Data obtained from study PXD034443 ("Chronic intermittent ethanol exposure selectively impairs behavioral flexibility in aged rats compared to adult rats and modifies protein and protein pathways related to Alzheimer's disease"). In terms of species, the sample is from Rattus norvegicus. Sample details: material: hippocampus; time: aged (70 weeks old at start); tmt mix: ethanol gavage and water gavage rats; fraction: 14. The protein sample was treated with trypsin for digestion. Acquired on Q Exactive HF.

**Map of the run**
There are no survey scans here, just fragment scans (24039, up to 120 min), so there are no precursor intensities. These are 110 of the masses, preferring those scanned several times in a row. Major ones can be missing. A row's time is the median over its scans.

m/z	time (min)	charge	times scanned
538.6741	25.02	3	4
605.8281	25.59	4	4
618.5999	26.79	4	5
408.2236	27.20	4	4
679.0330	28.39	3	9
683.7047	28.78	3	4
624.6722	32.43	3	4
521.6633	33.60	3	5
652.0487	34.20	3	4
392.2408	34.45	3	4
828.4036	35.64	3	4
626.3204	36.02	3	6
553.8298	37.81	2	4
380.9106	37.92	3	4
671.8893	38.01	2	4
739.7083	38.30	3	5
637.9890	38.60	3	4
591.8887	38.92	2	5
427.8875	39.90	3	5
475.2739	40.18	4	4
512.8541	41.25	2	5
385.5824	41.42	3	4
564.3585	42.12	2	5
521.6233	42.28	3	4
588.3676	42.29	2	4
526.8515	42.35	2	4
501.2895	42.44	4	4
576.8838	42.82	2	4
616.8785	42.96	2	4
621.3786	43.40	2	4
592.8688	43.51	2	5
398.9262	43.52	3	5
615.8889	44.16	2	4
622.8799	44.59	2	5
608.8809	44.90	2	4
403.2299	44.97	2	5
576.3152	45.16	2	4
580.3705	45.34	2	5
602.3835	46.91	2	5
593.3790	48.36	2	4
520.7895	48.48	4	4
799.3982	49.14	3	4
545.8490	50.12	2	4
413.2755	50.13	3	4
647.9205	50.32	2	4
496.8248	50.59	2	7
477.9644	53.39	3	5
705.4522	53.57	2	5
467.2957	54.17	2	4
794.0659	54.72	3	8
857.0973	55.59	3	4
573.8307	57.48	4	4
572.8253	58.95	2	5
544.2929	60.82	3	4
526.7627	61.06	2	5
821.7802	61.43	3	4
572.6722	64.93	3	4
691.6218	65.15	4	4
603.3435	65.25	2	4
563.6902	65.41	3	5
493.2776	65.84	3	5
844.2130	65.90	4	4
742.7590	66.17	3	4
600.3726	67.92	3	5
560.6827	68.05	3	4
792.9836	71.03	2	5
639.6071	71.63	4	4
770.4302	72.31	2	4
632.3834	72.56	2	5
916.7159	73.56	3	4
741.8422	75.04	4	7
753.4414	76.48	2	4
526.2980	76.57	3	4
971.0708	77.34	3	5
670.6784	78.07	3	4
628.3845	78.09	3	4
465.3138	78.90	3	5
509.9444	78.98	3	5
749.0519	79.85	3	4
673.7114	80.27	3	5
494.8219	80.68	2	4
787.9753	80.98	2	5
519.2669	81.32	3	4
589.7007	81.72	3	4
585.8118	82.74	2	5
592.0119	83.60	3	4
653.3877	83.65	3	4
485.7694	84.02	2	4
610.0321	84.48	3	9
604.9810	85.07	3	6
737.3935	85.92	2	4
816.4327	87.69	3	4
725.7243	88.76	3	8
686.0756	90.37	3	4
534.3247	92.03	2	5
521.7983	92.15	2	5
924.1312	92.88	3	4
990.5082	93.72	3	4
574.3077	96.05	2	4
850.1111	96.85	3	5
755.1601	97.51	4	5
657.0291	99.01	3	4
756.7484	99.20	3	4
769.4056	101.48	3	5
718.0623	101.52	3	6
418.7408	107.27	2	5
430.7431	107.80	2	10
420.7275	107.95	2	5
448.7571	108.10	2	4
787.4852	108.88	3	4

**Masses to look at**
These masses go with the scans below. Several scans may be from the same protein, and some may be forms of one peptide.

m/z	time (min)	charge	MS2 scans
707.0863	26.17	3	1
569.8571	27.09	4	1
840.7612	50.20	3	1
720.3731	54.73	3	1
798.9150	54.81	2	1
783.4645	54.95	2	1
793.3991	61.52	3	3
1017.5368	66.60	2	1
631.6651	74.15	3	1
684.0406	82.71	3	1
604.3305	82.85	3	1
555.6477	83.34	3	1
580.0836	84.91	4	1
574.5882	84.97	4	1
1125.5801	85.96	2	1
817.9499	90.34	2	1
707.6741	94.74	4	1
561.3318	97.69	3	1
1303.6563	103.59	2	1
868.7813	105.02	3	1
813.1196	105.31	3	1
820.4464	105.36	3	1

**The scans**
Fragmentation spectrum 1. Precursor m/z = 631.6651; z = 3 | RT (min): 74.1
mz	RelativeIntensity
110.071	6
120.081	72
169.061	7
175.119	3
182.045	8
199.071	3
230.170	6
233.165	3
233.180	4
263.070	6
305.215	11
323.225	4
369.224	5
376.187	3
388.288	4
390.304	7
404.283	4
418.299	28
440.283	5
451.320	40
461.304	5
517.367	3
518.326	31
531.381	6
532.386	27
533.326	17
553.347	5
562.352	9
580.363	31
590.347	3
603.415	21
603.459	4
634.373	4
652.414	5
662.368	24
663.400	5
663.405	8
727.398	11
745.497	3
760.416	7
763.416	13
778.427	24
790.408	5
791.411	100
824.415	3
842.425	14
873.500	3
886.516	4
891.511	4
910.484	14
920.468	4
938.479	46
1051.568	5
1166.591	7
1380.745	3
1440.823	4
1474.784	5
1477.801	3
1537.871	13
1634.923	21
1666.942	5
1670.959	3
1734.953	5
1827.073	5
Interpreted peaks:
mz,ion
451.320,y(1)+
580.363,y(2)+
727.398,y(3)+
842.425,y(4)+
418.299,b(1)+
533.326,b(2)+
662.368,b(3)+
791.411,b(4)+
938.479,b(5)+
1051.568,b(6)+
1166.591,b(7)+
562.352,y(2)-H2O+
663.400,y(3)-CH4SO+
778.427,y(4)-CH4SO+
824.415,y(4)-H2O+
891.511,y(5)-CH4SO+
920.468,b(5)-H2O+
390.304,a(1)+
634.373,a(3)+
763.416,a(4)+
910.484,a(5)+
263.070,int. DM(+15.99)
376.187,int. FLD
120.081,immonium F
305.215,whole tag
What it could be:
* (+304.21)-LDEEFLDM(+15.99)EK(+304.21) (very strong, 99%)

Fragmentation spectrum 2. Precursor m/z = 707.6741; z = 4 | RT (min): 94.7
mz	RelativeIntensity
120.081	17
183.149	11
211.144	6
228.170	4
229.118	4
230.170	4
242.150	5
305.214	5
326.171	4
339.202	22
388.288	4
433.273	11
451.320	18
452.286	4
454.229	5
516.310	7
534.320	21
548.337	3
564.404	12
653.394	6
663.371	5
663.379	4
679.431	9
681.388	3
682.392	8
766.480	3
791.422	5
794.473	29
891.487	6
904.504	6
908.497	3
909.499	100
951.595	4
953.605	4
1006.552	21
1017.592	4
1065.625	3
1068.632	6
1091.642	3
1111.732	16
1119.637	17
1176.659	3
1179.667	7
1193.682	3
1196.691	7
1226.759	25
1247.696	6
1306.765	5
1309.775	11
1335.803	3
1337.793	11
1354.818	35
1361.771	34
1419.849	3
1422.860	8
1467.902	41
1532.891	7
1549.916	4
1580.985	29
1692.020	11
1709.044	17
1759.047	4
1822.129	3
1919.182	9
Interpreted peaks:
mz,ion
451.320,y(1)+
564.404,y(2)+
679.431,y(3)+
1111.732,y(4)+
1226.759,y(5)+
1354.818,y(6)+
1467.902,y(7)+
1580.985,y(8)+
1709.044,y(9)+
1822.129,y(10)+
1919.182,y(11)+
433.273,b(1)+
534.320,b(2)+
681.388,b(3)+
794.473,b(4)+
909.499,b(5)+
1006.552,b(6)+
1119.637,b(7)+
1247.696,b(8)+
1337.793,y(6)-NH3+
1692.020,y(9)-NH3+
516.310,b(2)-H2O+
663.379,b(3)-H2O+
891.487,b(5)-H2O+
653.394,a(3)+
766.480,a(4)+
1091.642,a(7)+
183.149,int. PL-CO
211.144,int. PL
229.118,int. ID
242.150,int. LQ
326.171,int. IDP
339.202,int. PLQ
452.286,int. PLQL
454.229,int. DPLQ
548.337,int. DK(+304.21)
791.422,int. QDK(+304.21)D
120.081,immonium F
305.214,whole tag
What it could be:
* (+304.21)-QTFIDPLQLLQDK(+304.21)DLK(+304.21) (very strong, 99%)

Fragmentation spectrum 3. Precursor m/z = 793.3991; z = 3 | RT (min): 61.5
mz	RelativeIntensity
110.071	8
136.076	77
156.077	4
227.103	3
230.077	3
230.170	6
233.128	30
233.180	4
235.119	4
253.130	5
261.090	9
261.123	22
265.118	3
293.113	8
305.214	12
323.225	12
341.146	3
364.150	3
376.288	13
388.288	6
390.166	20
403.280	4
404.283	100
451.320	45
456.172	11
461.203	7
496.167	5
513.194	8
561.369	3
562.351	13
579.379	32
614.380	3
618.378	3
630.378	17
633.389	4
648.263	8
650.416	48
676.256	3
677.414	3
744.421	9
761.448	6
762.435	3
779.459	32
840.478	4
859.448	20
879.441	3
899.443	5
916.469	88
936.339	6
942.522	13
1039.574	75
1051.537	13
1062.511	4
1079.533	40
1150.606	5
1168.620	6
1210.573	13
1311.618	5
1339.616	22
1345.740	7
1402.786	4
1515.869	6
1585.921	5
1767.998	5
Interpreted peaks:
mz,ion
451.320,y(1)+
579.379,y(2)+
650.416,y(3)+
779.459,y(4)+
942.522,y(5)+
1039.574,y(6)+
1168.620,y(7)+
404.283,b(1)+
630.378,b(3)+
744.421,b(4)+
859.448,b(5)+
916.469,b(6)+
1079.533,b(7)+
1210.573,b(8)+
1339.616,b(9)+
561.369,y(2)-H2O+
562.351,y(2)-NH3+
633.389,y(3)-NH3+
761.448,y(4)-H2O+
762.435,y(4)-NH3+
1150.606,y(7)-H2O+
899.443,b(6)-NH3+
1062.511,b(7)-NH3+
376.288,a(1)+
1051.537,a(7)+
1311.618,a(9)+
227.103,int. PE
230.077,int. ND
233.128,int. PY-CO
261.090,int. ME
261.123,int. PY
265.118,int. YE-CO
293.113,int. YE
341.146,int. PEN
364.150,int. YEA
390.166,int. EPY
456.172,int. PEND
461.203,int. PYEA
513.194,int. PENDG
676.256,int. PENDGY
136.076,immonium Y
305.214,whole tag
What it could be:
* (+304.21)-VPENDGYMEPYEAQK(+304.21) (very strong, 99%)

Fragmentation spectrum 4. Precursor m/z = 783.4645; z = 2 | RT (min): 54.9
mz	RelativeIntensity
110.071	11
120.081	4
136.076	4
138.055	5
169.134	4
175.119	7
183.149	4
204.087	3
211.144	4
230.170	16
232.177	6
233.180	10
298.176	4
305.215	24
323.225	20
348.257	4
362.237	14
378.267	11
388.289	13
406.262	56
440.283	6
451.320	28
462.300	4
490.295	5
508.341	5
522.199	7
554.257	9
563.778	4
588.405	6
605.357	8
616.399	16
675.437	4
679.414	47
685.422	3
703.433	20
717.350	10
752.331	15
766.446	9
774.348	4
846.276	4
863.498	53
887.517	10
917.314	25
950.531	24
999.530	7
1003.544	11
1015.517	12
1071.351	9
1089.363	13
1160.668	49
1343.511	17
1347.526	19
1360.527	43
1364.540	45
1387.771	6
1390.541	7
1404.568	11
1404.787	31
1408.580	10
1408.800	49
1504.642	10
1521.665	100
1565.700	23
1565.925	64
Interpreted peaks:
mz,ion
451.320,y(1)+
679.414,y(3)+
766.446,y(4)+
863.498,y(5)+
950.531,y(6)+
1160.668,y(8)+
406.262,b(1)+
616.399,b(3)+
703.433,b(4)+
887.517,b(6)+
685.422,b(4)-H2O+
378.267,a(1)+
588.405,a(3)+
675.437,a(4)+
1565.925,p+
298.176,int. PLS
305.215,whole tag
What it could be:
* (+304.21)-TPLSPSPMK(+304.21) (very strong, 99%)

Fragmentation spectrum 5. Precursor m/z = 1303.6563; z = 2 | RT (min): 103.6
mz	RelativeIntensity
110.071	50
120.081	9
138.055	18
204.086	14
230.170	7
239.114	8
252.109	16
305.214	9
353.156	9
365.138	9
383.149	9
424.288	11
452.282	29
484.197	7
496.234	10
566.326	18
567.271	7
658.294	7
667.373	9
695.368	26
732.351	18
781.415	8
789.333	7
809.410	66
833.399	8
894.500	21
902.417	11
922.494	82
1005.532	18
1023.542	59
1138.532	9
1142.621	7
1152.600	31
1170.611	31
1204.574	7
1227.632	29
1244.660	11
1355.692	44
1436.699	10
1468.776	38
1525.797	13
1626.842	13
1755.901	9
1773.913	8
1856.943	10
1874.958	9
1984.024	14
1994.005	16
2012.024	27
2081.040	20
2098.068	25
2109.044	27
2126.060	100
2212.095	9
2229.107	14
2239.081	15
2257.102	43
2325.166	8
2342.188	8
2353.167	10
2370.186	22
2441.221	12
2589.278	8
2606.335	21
Interpreted peaks:
mz,ion
732.351,y(6)+
833.399,y(7)+
1138.532,y(10)+
1436.699,y(13)+
452.282,b(1)+
566.326,b(2)+
695.368,b(3)+
809.410,b(4)+
922.494,b(5)+
1023.542,b(6)+
1170.611,b(7)+
1227.632,b(8)+
1355.692,b(9)+
1468.776,b(10)+
1525.797,b(11)+
1626.842,b(12)+
1773.913,b(13)+
1874.958,b(14)+
2012.024,b(15)+
2126.060,b(16)+
2257.102,b(17)+
2370.186,b(18)+
2441.221,b(19)+
1005.532,b(6)-H2O+
1152.600,b(7)-H2O+
1755.901,b(13)-H2O+
1856.943,b(14)-H2O+
1994.005,b(15)-H2O+
2109.044,b(16)-NH3+
2239.081,b(17)-H2O+
2353.167,b(18)-NH3+
424.288,a(1)+
667.373,a(3)+
781.415,a(4)+
894.500,a(5)+
1142.621,a(7)+
1984.024,a(15)+
2098.068,a(16)+
2229.107,a(17)+
2342.188,a(18)+
239.114,int. TH
252.109,int. HN
353.156,int. THN
383.149,int. HNM
484.197,int. THNM
496.234,int. HNML
110.071,immonium H
120.081,immonium F
305.214,whole tag
What it could be:
* (+304.21)-FNENITFGQLGTFTHNMLAF (very strong, 99%)

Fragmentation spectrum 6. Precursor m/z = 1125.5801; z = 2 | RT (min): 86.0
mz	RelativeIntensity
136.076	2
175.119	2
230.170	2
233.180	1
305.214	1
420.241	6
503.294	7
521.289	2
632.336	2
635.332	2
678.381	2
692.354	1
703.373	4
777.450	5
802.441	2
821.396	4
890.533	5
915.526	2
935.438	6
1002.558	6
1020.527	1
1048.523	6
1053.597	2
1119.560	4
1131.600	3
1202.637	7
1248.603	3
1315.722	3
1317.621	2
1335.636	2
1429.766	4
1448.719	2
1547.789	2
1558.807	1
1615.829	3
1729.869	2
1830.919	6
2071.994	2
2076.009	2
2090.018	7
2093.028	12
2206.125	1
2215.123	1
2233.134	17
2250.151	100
Interpreted peaks:
mz,ion
175.119,y(1)+
503.294,y(5)+
632.336,y(6)+
703.373,y(7)+
802.441,y(8)+
915.526,y(9)+
1002.558,y(10)+
1131.600,y(11)+
1202.637,y(12)+
1315.722,y(13)+
1429.766,y(14)+
1558.807,y(15)+
1615.829,y(16)+
1729.869,y(17)+
1830.919,y(18)+
420.241,b(1)+
521.289,b(2)+
635.332,b(3)+
692.354,b(4)+
821.396,b(5)+
935.438,b(6)+
1048.523,b(7)+
1119.560,b(8)+
1248.603,b(9)+
1335.636,b(10)+
1448.719,b(11)+
1547.789,b(12)+
1317.621,b(10)-H2O+
1020.527,a(7)+
2250.151,p+
305.214,whole tag
What it could be:
* (+304.21)-DTNGENIAESLVAEGLASR (very strong, 99%)

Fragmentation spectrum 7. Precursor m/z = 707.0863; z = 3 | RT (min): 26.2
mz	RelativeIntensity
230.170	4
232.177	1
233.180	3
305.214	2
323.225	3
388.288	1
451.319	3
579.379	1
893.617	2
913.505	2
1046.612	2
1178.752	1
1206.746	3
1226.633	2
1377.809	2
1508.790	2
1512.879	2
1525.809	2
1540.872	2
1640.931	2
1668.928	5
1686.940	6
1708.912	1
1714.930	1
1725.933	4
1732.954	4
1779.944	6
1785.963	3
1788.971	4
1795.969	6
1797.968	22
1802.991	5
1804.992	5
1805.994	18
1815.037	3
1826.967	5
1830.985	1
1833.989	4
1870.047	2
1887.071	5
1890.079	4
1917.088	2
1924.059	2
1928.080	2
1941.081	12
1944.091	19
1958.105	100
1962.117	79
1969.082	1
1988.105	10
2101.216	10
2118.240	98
Interpreted peaks:
mz,ion
451.319,y(1)+
579.379,y(2)+
913.505,y(5)+
1226.633,y(8)+
893.617,b(2)+
1206.746,b(5)+
1377.809,b(7)+
1540.872,b(8)+
1668.928,b(9)+
1178.752,a(5)+
1512.879,a(8)+
1640.931,a(9)+
305.214,whole tag
What it could be:
* (+304.21)-K(+304.21)RPSEGNYQK(+304.21) (strong, 90%)

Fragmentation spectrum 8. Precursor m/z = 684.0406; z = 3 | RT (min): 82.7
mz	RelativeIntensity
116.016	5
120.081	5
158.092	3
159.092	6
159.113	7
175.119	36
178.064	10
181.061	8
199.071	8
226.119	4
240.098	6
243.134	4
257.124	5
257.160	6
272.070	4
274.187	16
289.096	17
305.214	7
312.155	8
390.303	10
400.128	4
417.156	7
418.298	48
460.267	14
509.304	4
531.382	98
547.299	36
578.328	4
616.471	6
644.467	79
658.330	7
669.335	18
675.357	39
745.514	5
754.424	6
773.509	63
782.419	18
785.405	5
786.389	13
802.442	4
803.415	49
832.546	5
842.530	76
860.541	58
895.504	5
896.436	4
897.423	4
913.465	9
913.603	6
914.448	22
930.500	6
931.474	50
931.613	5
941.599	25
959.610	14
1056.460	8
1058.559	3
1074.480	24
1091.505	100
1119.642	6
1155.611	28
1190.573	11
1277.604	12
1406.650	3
Interpreted peaks:
mz,ion
175.119,y(1)+
274.187,y(2)+
460.267,y(3)+
547.299,y(4)+
675.357,y(5)+
803.415,y(6)+
931.474,y(7)+
1091.505,y(8)+
1190.573,y(9)+
1277.604,y(10)+
1406.650,y(11)+
418.298,b(1)+
531.382,b(2)+
644.467,b(3)+
773.509,b(4)+
860.541,b(5)+
959.610,b(6)+
1119.642,b(7)+
158.092,y(1)-NH3+
257.160,y(2)-NH3+
658.330,y(5)-NH3+
785.405,y(6)-H2O+
786.389,y(6)-NH3+
913.465,y(7)-H2O+
914.448,y(7)-NH3+
1074.480,y(8)-NH3+
842.530,b(5)-H2O+
941.599,b(6)-H2O+
390.303,a(1)+
616.471,a(3)+
745.514,a(4)+
832.546,a(5)+
931.613,a(6)+
243.134,int. LE
257.124,int. QQ
289.096,int. C(+57.02)Q
417.156,int. C(+57.02)QQ
159.092,immonium W
305.214,whole tag
What it could be:
* (+304.21)-ILLESVC(+57.02)QQQSWVR (very strong, 99%)

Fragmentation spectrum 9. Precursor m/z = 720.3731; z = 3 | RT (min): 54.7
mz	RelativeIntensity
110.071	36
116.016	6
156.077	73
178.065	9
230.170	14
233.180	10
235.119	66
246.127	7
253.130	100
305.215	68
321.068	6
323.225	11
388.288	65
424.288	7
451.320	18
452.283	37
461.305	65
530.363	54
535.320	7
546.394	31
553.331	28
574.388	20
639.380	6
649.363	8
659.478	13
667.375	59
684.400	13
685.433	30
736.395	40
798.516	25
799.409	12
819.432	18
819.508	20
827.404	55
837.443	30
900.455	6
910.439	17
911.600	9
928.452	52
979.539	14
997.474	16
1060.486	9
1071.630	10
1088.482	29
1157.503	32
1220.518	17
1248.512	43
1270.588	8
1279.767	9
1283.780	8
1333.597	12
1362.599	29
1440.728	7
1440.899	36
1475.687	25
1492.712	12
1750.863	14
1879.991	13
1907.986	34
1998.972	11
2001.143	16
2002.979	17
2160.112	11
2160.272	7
Interpreted peaks:
mz,ion
156.077,y(1)+
253.130,y(2)+
685.433,y(3)+
798.516,y(4)+
911.600,y(5)+
1071.630,y(6)+
452.283,b(1)+
553.331,b(2)+
667.375,b(3)+
827.404,b(4)+
928.452,b(5)+
1088.482,b(6)+
1248.512,b(7)+
235.119,y(2)-H2O+
535.320,b(2)-H2O+
649.363,b(3)-H2O+
910.439,b(5)-H2O+
424.288,a(1)+
639.380,a(3)+
799.409,a(4)+
900.455,a(5)+
1060.486,a(6)+
1220.518,a(7)+
321.068,int. C(+57.02)C(+57.02)
530.363,int. K(+304.21)P
546.394,int. IK(+304.21)
659.478,int. IIK(+304.21)
819.508,int. C(+57.02)IIK(+304.21)
110.071,immonium H
305.215,whole tag
What it could be:
* (+304.21)-FTNC(+57.02)TC(+57.02)C(+57.02)IIK(+304.21)PH (very strong, 99%)

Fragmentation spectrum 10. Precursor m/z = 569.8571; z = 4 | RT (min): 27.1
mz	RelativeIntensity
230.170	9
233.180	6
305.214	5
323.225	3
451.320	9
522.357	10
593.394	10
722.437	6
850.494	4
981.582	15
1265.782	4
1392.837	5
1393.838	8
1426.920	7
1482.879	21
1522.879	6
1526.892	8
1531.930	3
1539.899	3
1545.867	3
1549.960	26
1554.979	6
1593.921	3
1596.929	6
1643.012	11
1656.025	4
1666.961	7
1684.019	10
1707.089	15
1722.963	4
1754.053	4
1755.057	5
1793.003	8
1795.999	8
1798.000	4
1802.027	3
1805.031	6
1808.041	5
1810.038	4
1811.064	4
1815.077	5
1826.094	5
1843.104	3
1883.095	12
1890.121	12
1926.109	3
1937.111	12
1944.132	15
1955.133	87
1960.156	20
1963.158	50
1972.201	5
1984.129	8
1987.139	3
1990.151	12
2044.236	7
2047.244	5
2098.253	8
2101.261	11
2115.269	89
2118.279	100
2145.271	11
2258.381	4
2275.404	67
Interpreted peaks:
mz,ion
451.320,y(1)+
522.357,y(2)+
593.394,y(3)+
722.437,y(4)+
850.494,y(5)+
1539.899,y(8)+
1426.920,b(4)+
1554.979,b(5)+
1684.019,b(6)+
1755.057,b(7)+
1826.094,b(8)+
1522.879,y(8)-NH3+
1656.025,a(6)+
305.214,whole tag
What it could be:
* (+304.21)-K(+304.21)K(+304.21)QEQEAAK(+304.21) (strong, 90%)

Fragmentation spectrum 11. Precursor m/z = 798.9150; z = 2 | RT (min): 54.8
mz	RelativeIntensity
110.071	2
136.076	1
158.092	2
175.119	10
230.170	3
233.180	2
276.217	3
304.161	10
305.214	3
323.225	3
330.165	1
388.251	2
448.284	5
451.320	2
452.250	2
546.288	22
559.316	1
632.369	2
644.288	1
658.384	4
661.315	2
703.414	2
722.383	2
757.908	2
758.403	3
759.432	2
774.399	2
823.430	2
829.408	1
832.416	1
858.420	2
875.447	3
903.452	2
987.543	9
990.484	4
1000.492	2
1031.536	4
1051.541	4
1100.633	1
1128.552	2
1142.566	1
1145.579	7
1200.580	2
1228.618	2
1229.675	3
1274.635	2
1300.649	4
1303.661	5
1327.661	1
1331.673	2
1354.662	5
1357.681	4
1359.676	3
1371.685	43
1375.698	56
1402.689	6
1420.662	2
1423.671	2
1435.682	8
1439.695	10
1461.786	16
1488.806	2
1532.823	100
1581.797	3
Interpreted peaks:
mz,ion
175.119,y(1)+
304.161,y(2)+
546.288,y(4)+
661.315,y(5)+
774.399,y(6)+
875.447,y(7)+
1031.536,y(9)+
1145.579,y(10)+
452.250,b(1)+
722.383,b(4)+
823.430,b(5)+
1051.541,b(7)+
158.092,y(1)-NH3+
644.288,y(5)-NH3+
858.420,y(7)-NH3+
1128.552,y(10)-NH3+
559.316,b(3)-CH4SO+
658.384,b(4)-CH4SO+
759.432,b(5)-CH4SO+
987.543,b(7)-CH4SO+
1100.633,b(8)-CH4SO+
1229.675,b(9)-CH4SO+
305.214,whole tag
What it could be:
* (+304.21)-M(+15.99)NGVTLDLEER (very strong, 99%)
Further peaks fit a co-eluting peptide: (+304.21)-QQAAM(+15.99)GSQGNLSAEVEQATR, charge 3, m/z 799.40; its peaks: b(3)+ 632.369, y(7)+ 832.416, y(8)+ 903.452, y(9)+ 990.484, y(12)+ 1274.635, y(13)+ 1402.689

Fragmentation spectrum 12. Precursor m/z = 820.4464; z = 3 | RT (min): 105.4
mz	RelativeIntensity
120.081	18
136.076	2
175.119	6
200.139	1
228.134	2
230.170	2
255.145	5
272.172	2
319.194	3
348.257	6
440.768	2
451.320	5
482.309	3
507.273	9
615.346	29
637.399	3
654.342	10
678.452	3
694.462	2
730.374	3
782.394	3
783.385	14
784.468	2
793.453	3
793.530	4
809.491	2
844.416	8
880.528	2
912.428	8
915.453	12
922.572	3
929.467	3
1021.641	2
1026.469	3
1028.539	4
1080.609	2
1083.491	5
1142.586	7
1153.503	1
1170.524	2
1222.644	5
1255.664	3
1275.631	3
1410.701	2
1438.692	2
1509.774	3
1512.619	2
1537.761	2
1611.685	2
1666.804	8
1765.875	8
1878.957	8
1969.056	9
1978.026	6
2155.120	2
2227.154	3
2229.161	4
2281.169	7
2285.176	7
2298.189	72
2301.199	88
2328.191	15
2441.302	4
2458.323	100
Interpreted peaks: nothing assigned
What it could be: unknown

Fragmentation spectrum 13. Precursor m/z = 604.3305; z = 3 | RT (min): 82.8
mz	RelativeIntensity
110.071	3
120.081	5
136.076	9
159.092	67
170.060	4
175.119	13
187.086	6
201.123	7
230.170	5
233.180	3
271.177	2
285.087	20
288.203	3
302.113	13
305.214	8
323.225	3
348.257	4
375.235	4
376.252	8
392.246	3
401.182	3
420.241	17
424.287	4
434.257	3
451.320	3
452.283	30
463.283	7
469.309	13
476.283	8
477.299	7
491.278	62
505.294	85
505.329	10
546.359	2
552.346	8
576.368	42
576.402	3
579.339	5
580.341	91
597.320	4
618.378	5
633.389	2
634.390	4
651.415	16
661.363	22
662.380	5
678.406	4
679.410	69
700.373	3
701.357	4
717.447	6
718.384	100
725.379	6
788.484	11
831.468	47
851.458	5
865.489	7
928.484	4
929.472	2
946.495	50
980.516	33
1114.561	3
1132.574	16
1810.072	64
Interpreted peaks:
mz,ion
175.119,y(1)+
288.203,y(2)+
375.235,y(3)+
476.283,y(4)+
661.363,y(6)+
718.384,y(7)+
831.468,y(8)+
946.495,y(9)+
1132.574,y(10)+
452.283,b(1)+
580.341,b(2)+
679.410,b(3)+
865.489,b(4)+
980.516,b(5)+
271.177,y(2)-NH3+
700.373,y(7)-H2O+
701.357,y(7)-NH3+
928.484,y(9)-H2O+
929.472,y(9)-NH3+
1114.561,y(10)-H2O+
662.380,b(3)-NH3+
424.287,a(1)+
552.346,a(2)+
651.415,a(3)+
201.123,int. SI
302.113,int. WD
401.182,int. VWD
120.081,immonium F
159.092,immonium W
305.214,whole tag
What it could be:
* (+304.21)-FQVWDLGGQTSIR (very strong, 99%)

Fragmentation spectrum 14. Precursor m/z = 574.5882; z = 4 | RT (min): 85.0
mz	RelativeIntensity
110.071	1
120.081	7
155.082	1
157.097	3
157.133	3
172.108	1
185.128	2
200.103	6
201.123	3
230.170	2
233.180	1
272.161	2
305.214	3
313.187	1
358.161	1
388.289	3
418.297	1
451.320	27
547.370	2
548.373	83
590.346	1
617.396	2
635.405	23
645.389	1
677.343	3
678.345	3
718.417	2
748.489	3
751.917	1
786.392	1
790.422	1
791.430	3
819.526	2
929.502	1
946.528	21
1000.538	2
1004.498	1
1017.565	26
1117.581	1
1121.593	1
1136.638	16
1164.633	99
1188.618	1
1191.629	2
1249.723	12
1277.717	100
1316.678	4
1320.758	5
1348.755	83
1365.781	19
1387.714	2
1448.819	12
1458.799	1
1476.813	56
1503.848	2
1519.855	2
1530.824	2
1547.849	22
Interpreted peaks:
mz,ion
451.320,y(1)+
548.373,y(2)+
635.405,y(3)+
748.489,y(4)+
819.526,y(5)+
718.417,b(3)+
946.528,b(5)+
1017.565,b(6)+
1164.633,b(7)+
1277.717,b(8)+
1348.755,b(9)+
1476.813,b(10)+
1547.849,b(11)+
617.396,y(3)-H2O+
929.502,b(5)-NH3+
1000.538,b(6)-NH3+
1458.799,b(10)-H2O+
1530.824,b(11)-NH3+
1136.638,a(7)+
1249.723,a(8)+
1320.758,a(9)+
1448.819,a(10)+
1519.855,a(11)+
157.133,int. LA-CO
172.108,int. AQ-CO
185.128,int. LA
200.103,int. AQ
201.123,int. LS
272.161,int. ALS
313.187,int. LAQ
358.161,int. ELD
120.081,immonium F
305.214,whole tag
What it could be:
* (+304.21)-RQELDAFLAQALSPK(+304.21) (very strong, 99%)

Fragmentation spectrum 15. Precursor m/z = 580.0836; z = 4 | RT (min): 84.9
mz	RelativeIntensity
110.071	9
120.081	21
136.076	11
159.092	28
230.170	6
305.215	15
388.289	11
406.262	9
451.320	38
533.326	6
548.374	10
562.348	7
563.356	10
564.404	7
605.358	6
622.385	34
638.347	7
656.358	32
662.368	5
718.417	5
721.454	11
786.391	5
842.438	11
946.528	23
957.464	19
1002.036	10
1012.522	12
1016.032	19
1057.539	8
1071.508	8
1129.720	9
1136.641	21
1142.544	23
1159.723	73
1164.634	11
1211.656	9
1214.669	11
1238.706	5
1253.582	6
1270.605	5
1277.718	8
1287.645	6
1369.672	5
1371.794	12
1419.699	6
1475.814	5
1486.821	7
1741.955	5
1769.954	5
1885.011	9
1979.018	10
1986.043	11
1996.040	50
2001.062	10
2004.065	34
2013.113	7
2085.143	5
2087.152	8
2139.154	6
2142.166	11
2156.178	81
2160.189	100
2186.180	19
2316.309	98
Interpreted peaks: nothing assigned
What it could be: no reliable match

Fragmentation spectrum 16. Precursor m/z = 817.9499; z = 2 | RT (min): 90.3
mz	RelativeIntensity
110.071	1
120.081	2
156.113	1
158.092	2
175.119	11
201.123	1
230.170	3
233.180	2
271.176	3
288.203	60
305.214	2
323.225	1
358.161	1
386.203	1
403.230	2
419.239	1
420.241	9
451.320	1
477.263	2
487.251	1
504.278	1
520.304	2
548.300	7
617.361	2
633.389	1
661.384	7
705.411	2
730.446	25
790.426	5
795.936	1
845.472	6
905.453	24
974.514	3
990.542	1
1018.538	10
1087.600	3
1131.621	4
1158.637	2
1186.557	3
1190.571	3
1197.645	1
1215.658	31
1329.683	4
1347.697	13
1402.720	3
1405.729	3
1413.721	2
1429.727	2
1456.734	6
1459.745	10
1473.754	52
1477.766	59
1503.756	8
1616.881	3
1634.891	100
Interpreted peaks:
mz,ion
175.119,y(1)+
288.203,y(2)+
403.230,y(3)+
504.278,y(4)+
617.361,y(5)+
730.446,y(6)+
845.472,y(7)+
974.514,y(8)+
1087.600,y(9)+
1158.637,y(10)+
1215.658,y(11)+
420.241,b(1)+
477.263,b(2)+
548.300,b(3)+
661.384,b(4)+
790.426,b(5)+
905.453,b(6)+
1018.538,b(7)+
1131.621,b(8)+
1347.697,b(10)+
158.092,y(1)-NH3+
271.176,y(2)-NH3+
386.203,y(3)-NH3+
487.251,y(4)-NH3+
1197.645,y(11)-H2O+
1329.683,b(10)-H2O+
520.304,a(3)+
633.389,a(4)+
990.542,a(7)+
1634.891,p+
358.161,int. IED
305.214,whole tag
What it could be:
* (+304.21)-DGAIEDIITDLR (very strong, 99%)

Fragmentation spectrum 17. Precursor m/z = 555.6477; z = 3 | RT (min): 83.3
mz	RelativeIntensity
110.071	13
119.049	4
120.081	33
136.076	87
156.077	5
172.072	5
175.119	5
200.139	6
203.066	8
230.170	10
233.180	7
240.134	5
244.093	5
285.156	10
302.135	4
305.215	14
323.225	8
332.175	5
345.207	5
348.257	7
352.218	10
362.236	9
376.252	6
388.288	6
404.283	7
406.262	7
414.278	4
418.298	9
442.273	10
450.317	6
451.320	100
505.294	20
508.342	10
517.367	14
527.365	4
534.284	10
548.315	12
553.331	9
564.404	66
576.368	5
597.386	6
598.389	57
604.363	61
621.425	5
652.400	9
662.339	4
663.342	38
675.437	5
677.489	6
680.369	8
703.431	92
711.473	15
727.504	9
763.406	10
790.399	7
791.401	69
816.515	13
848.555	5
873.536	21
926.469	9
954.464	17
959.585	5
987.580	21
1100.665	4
Interpreted peaks:
mz,ion
451.320,y(1)+
598.389,y(2)+
711.473,y(3)+
362.236,b(1)+
548.315,b(2)+
663.342,b(3)+
791.401,b(4)+
954.464,b(5)+
763.406,a(4)+
926.469,a(5)+
244.093,int. DQ
120.081,immonium F
136.076,immonium Y
305.215,whole tag
What it could be:
* (+304.21)-GWDQYLFK(+304.21) (very strong, 99%)

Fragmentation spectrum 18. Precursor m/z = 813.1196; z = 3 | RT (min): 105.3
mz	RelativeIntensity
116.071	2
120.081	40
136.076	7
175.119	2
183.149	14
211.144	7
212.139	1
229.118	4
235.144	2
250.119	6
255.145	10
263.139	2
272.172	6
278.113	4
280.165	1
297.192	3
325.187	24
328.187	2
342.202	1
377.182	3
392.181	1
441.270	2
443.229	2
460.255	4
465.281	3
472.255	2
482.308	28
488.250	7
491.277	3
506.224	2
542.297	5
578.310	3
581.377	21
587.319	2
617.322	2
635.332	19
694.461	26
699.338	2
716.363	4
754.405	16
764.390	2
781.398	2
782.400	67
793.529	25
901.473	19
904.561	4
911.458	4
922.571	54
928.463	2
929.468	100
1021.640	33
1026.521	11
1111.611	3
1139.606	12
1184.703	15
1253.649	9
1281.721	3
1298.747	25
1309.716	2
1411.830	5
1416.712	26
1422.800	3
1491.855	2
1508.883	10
Interpreted peaks:
mz,ion
175.119,y(1)+
272.172,y(2)+
482.308,y(4)+
581.377,y(5)+
694.461,y(6)+
793.529,y(7)+
922.571,y(8)+
1021.640,y(9)+
1184.703,y(10)+
1298.747,y(11)+
1411.830,y(12)+
1508.883,y(13)+
491.277,b(2)+
578.310,b(3)+
635.332,b(4)+
782.400,b(5)+
929.468,b(6)+
1026.521,b(7)+
1139.606,b(8)+
1253.649,b(9)+
1416.712,b(10)+
255.145,y(2)-NH3+
465.281,y(4)-NH3+
904.561,y(8)-H2O+
1281.721,y(11)-NH3+
1491.855,y(13)-NH3+
617.322,b(4)-H2O+
764.390,b(5)-H2O+
911.458,b(6)-H2O+
754.405,a(5)+
901.473,a(6)+
1111.611,a(8)+
183.149,int. PI-CO
211.144,int. PI
229.118,int. VE
235.144,int. YV-CO
250.119,int. NY-CO
263.139,int. YV
278.113,int. NY
325.187,int. PIN
328.187,int. VEV
342.202,int. EVI
377.182,int. NYV
392.181,int. YVE
441.270,int. VEVI
472.255,int. FPIN
488.250,int. PINY
506.224,int. NYVE
587.319,int. PINYV
716.363,int. PINYVE
120.081,immonium F
136.076,immonium Y
What it could be:
* (+304.21)-GESGFFPINYVEVIVPLPR (very strong, 99%)

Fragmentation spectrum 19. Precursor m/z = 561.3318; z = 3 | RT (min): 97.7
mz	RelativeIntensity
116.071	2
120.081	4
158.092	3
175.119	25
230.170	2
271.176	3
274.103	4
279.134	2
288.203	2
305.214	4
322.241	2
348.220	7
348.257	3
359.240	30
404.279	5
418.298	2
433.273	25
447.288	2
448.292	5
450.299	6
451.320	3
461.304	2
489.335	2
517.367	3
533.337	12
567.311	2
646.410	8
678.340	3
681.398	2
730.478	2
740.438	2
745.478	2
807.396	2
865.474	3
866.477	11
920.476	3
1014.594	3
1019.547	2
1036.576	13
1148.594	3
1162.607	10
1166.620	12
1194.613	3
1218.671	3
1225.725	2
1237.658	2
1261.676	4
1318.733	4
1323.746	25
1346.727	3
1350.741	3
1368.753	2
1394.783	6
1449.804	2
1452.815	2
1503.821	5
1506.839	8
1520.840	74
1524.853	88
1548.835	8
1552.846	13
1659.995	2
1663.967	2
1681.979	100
Interpreted peaks: nothing assigned
What it could be: no confident match

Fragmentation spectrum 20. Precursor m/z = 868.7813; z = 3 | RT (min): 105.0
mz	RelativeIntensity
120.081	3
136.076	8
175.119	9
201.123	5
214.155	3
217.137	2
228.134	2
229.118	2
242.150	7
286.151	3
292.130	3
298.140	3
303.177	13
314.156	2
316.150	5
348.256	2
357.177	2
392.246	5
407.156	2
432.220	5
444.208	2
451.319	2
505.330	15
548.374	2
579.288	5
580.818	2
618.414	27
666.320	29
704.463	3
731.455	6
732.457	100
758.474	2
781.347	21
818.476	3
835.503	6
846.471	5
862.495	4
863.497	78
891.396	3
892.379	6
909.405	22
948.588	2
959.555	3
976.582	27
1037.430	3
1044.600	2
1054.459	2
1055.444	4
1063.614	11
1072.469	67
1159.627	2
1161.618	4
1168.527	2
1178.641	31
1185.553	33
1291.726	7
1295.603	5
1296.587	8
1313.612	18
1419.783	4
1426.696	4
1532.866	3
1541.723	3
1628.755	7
Interpreted peaks:
mz,ion
175.119,y(1)+
303.177,y(2)+
432.220,y(3)+
579.288,y(4)+
666.320,y(5)+
781.347,y(6)+
909.405,y(7)+
1072.469,y(8)+
1185.553,y(9)+
1313.612,y(10)+
1426.696,y(11)+
1541.723,y(12)+
1628.755,y(13)+
392.246,b(1)+
505.330,b(2)+
618.414,b(3)+
732.457,b(4)+
863.497,b(5)+
976.582,b(6)+
1063.614,b(7)+
1178.641,b(8)+
1291.726,b(9)+
1419.783,b(10)+
1532.866,b(11)+
286.151,y(2)-NH3+
891.396,y(7)-H2O+
892.379,y(7)-NH3+
1054.459,y(8)-H2O+
1055.444,y(8)-NH3+
1168.527,y(9)-NH3+
1295.603,y(10)-H2O+
1296.587,y(10)-NH3+
846.471,b(5)-NH3+
959.555,b(6)-NH3+
1161.618,b(8)-NH3+
704.463,a(4)+
835.503,a(5)+
948.588,a(6)+
201.123,int. LS
214.155,int. LQ-CO
228.134,int. LN
229.118,int. DL
242.150,int. LQ
292.130,int. YQ
298.140,int. LSD-H2O
316.150,int. LSD
357.177,int. DLQ
407.156,int. YQD
444.208,int. SDLQ
120.081,immonium F
136.076,immonium Y
What it could be:
* (+304.21)-SLLNMLSDLQIYQDSFEQR (very strong, 99%)

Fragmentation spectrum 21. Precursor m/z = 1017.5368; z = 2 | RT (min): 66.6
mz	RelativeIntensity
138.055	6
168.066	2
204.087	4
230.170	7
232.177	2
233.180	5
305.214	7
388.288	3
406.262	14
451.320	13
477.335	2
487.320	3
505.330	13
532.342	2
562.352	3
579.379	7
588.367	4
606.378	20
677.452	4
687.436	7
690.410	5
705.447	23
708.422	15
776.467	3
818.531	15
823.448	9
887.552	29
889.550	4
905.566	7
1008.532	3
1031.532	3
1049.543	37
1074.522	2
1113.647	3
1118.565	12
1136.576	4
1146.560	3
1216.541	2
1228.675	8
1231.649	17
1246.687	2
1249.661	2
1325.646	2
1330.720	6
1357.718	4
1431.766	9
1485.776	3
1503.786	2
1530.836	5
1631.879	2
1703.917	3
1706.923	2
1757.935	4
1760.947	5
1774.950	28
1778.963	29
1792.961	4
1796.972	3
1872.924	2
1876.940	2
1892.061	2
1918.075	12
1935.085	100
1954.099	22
Interpreted peaks:
mz,ion
451.320,y(1)+
579.379,y(2)+
708.422,y(3)+
823.448,y(4)+
1049.543,y(6)+
1216.541,y(7)+
406.262,b(1)+
505.330,b(2)+
606.378,b(3)+
705.447,b(4)+
818.531,b(5)+
562.352,y(2)-NH3+
690.410,y(3)-H2O+
1031.532,y(6)-H2O+
1118.565,y(7)-H3PO4+
1231.649,y(8)-H3PO4+
1330.720,y(9)-H3PO4+
1431.766,y(10)-H3PO4+
1530.836,y(11)-H3PO4+
487.320,b(2)-H2O+
588.367,b(3)-H2O+
687.436,b(4)-H2O+
887.552,b(6)-H3PO4+
1113.647,b(8)-H3PO4+
1228.675,b(9)-H3PO4+
1357.718,b(10)-H3PO4+
1485.776,b(11)-H3PO4+
477.335,a(2)+
677.452,a(4)+
1008.532,p-H2O++
305.214,whole tag
What it could be:
* (+304.21)-TVTVIS(+79.97)PEDEQK(+304.21) (very strong, 98%)

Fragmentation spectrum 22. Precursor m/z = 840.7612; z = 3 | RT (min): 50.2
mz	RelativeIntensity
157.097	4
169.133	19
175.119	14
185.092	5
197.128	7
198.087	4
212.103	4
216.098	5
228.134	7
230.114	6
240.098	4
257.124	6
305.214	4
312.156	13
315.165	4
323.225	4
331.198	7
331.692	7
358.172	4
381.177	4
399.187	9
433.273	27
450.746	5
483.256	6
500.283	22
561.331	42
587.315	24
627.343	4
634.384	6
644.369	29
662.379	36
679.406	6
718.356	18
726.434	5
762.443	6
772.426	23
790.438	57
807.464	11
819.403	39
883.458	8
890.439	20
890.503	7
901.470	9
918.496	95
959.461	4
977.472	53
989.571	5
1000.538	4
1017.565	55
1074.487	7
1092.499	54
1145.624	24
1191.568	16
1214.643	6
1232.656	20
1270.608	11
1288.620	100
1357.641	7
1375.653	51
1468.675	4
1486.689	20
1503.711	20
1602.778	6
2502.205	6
Interpreted peaks:
mz,ion
175.119,y(1)+
500.283,y(4)+
587.315,y(5)+
718.356,y(6)+
819.403,y(7)+
890.439,y(8)+
977.472,y(9)+
1092.499,y(10)+
1191.568,y(11)+
1288.620,y(12)+
1375.653,y(13)+
1503.711,y(14)+
1602.778,y(15)+
433.273,b(1)+
561.331,b(2)+
662.379,b(3)+
790.438,b(4)+
918.496,b(5)+
1017.565,b(6)+
1145.624,b(7)+
1232.656,b(8)+
483.256,y(4)-NH3+
959.461,y(9)-H2O+
1074.487,y(10)-H2O+
1270.608,y(12)-H2O+
1357.641,y(13)-H2O+
1486.689,y(14)-NH3+
644.369,b(3)-H2O+
772.426,b(4)-H2O+
901.470,b(5)-NH3+
1000.538,b(6)-NH3+
1214.643,b(8)-H2O+
634.384,a(3)+
762.443,a(4)+
890.503,a(5)+
989.571,a(6)+
157.097,int. SP-CO
169.133,int. PV-CO
185.092,int. SP
197.128,int. PV
198.087,int. QS-H2O
212.103,int. QT-H2O
216.098,int. QS
228.134,int. QV
230.114,int. QT
257.124,int. QQ
312.156,int. PVD
315.165,int. VQS
358.172,int. QTQ
399.187,int. SPVD
305.214,whole tag
What it could be:
* (+304.21)-QQTQQVQSPVDSATMSPVER (very strong, 99%)

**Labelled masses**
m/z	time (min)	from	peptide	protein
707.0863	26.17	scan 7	(+304.21)-K(+304.21)RPSEGNYQK(+304.21)	Fbxw11
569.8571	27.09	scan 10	(+304.21)-K(+304.21)K(+304.21)QEQEAAK(+304.21)	Cars1
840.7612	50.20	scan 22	(+304.21)-QQTQQVQSPVDSATMSPVER	Rasal2
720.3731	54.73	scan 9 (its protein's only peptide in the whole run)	(+304.21)-FTNC(+57.02)TC(+57.02)C(+57.02)IIK(+304.21)PH	Nme7 (rests on one peptide)
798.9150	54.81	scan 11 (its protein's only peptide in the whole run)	(+304.21)-M(+15.99)NGVTLDLEER	Cntnap2 (rests on one peptide)
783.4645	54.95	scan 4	(+304.21)-TPLSPSPMK(+304.21)	Specc1l
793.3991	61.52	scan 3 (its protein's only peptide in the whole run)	(+304.21)-VPENDGYMEPYEAQK(+304.21)	Shf (rests on one peptide)
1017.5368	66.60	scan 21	(+304.21)-TVTVIS(+79.97)PEDEQK(+304.21)	SBF1/SBF2 domain-containing protein (A6IZL7)
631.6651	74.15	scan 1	(+304.21)-LDEEFLDM(+15.99)EK(+304.21)	Sh3gl3
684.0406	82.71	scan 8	(+304.21)-ILLESVC(+57.02)QQQSWVR	Rasal2
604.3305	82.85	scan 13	(+304.21)-FQVWDLGGQTSIR	Arl1
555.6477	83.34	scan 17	(+304.21)-GWDQYLFK(+304.21)	Fbxw11
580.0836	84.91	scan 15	not assigned	-
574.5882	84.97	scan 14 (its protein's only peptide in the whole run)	(+304.21)-RQELDAFLAQALSPK(+304.21)	Fam120a (rests on one peptide)
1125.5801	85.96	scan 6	(+304.21)-DTNGENIAESLVAEGLASR	Snd1
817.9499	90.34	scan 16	(+304.21)-DGAIEDIITDLR	Fmnl2
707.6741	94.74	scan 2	(+304.21)-QTFIDPLQLLQDK(+304.21)DLK(+304.21)	Sh3gl3
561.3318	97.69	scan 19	not assigned	-
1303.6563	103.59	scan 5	(+304.21)-FNENITFGQLGTFTHNMLAF	SBF1/SBF2 domain-containing protein (A6IZL7)
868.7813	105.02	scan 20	(+304.21)-SLLNMLSDLQIYQDSFEQR	Cul4b
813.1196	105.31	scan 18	(+304.21)-GESGFFPINYVEVIVPLPR	Sh3gl3
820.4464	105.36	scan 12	not assigned	-

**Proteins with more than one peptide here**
- Scans 1, 2 and 18: 3 peptides of Endophilin-A3 (Sh3gl3, O35180). These scans cover residues 29-38, 137-152 and 329-347 of its 347 residues.
- Scans 5 and 21: 2 peptides of SBF1/SBF2 domain-containing protein (6430548M08Rikl, A6IZL7). These scans cover residues 270-281 and 350-369 of its 407 residues.
- Scans 7 and 17: 2 peptides of F-box and WD repeat domain containing 11 (Fbxw11, A0A8I6GIW9). These scans cover residues 86-95 and 210-217 of its 566 residues.
- Scans 8 and 22: 2 peptides of RAS protein activator like 2 (Rasal2, A0A8I6ABU3). These scans cover residues 52-65 and 1079-1098 of its 1332 residues.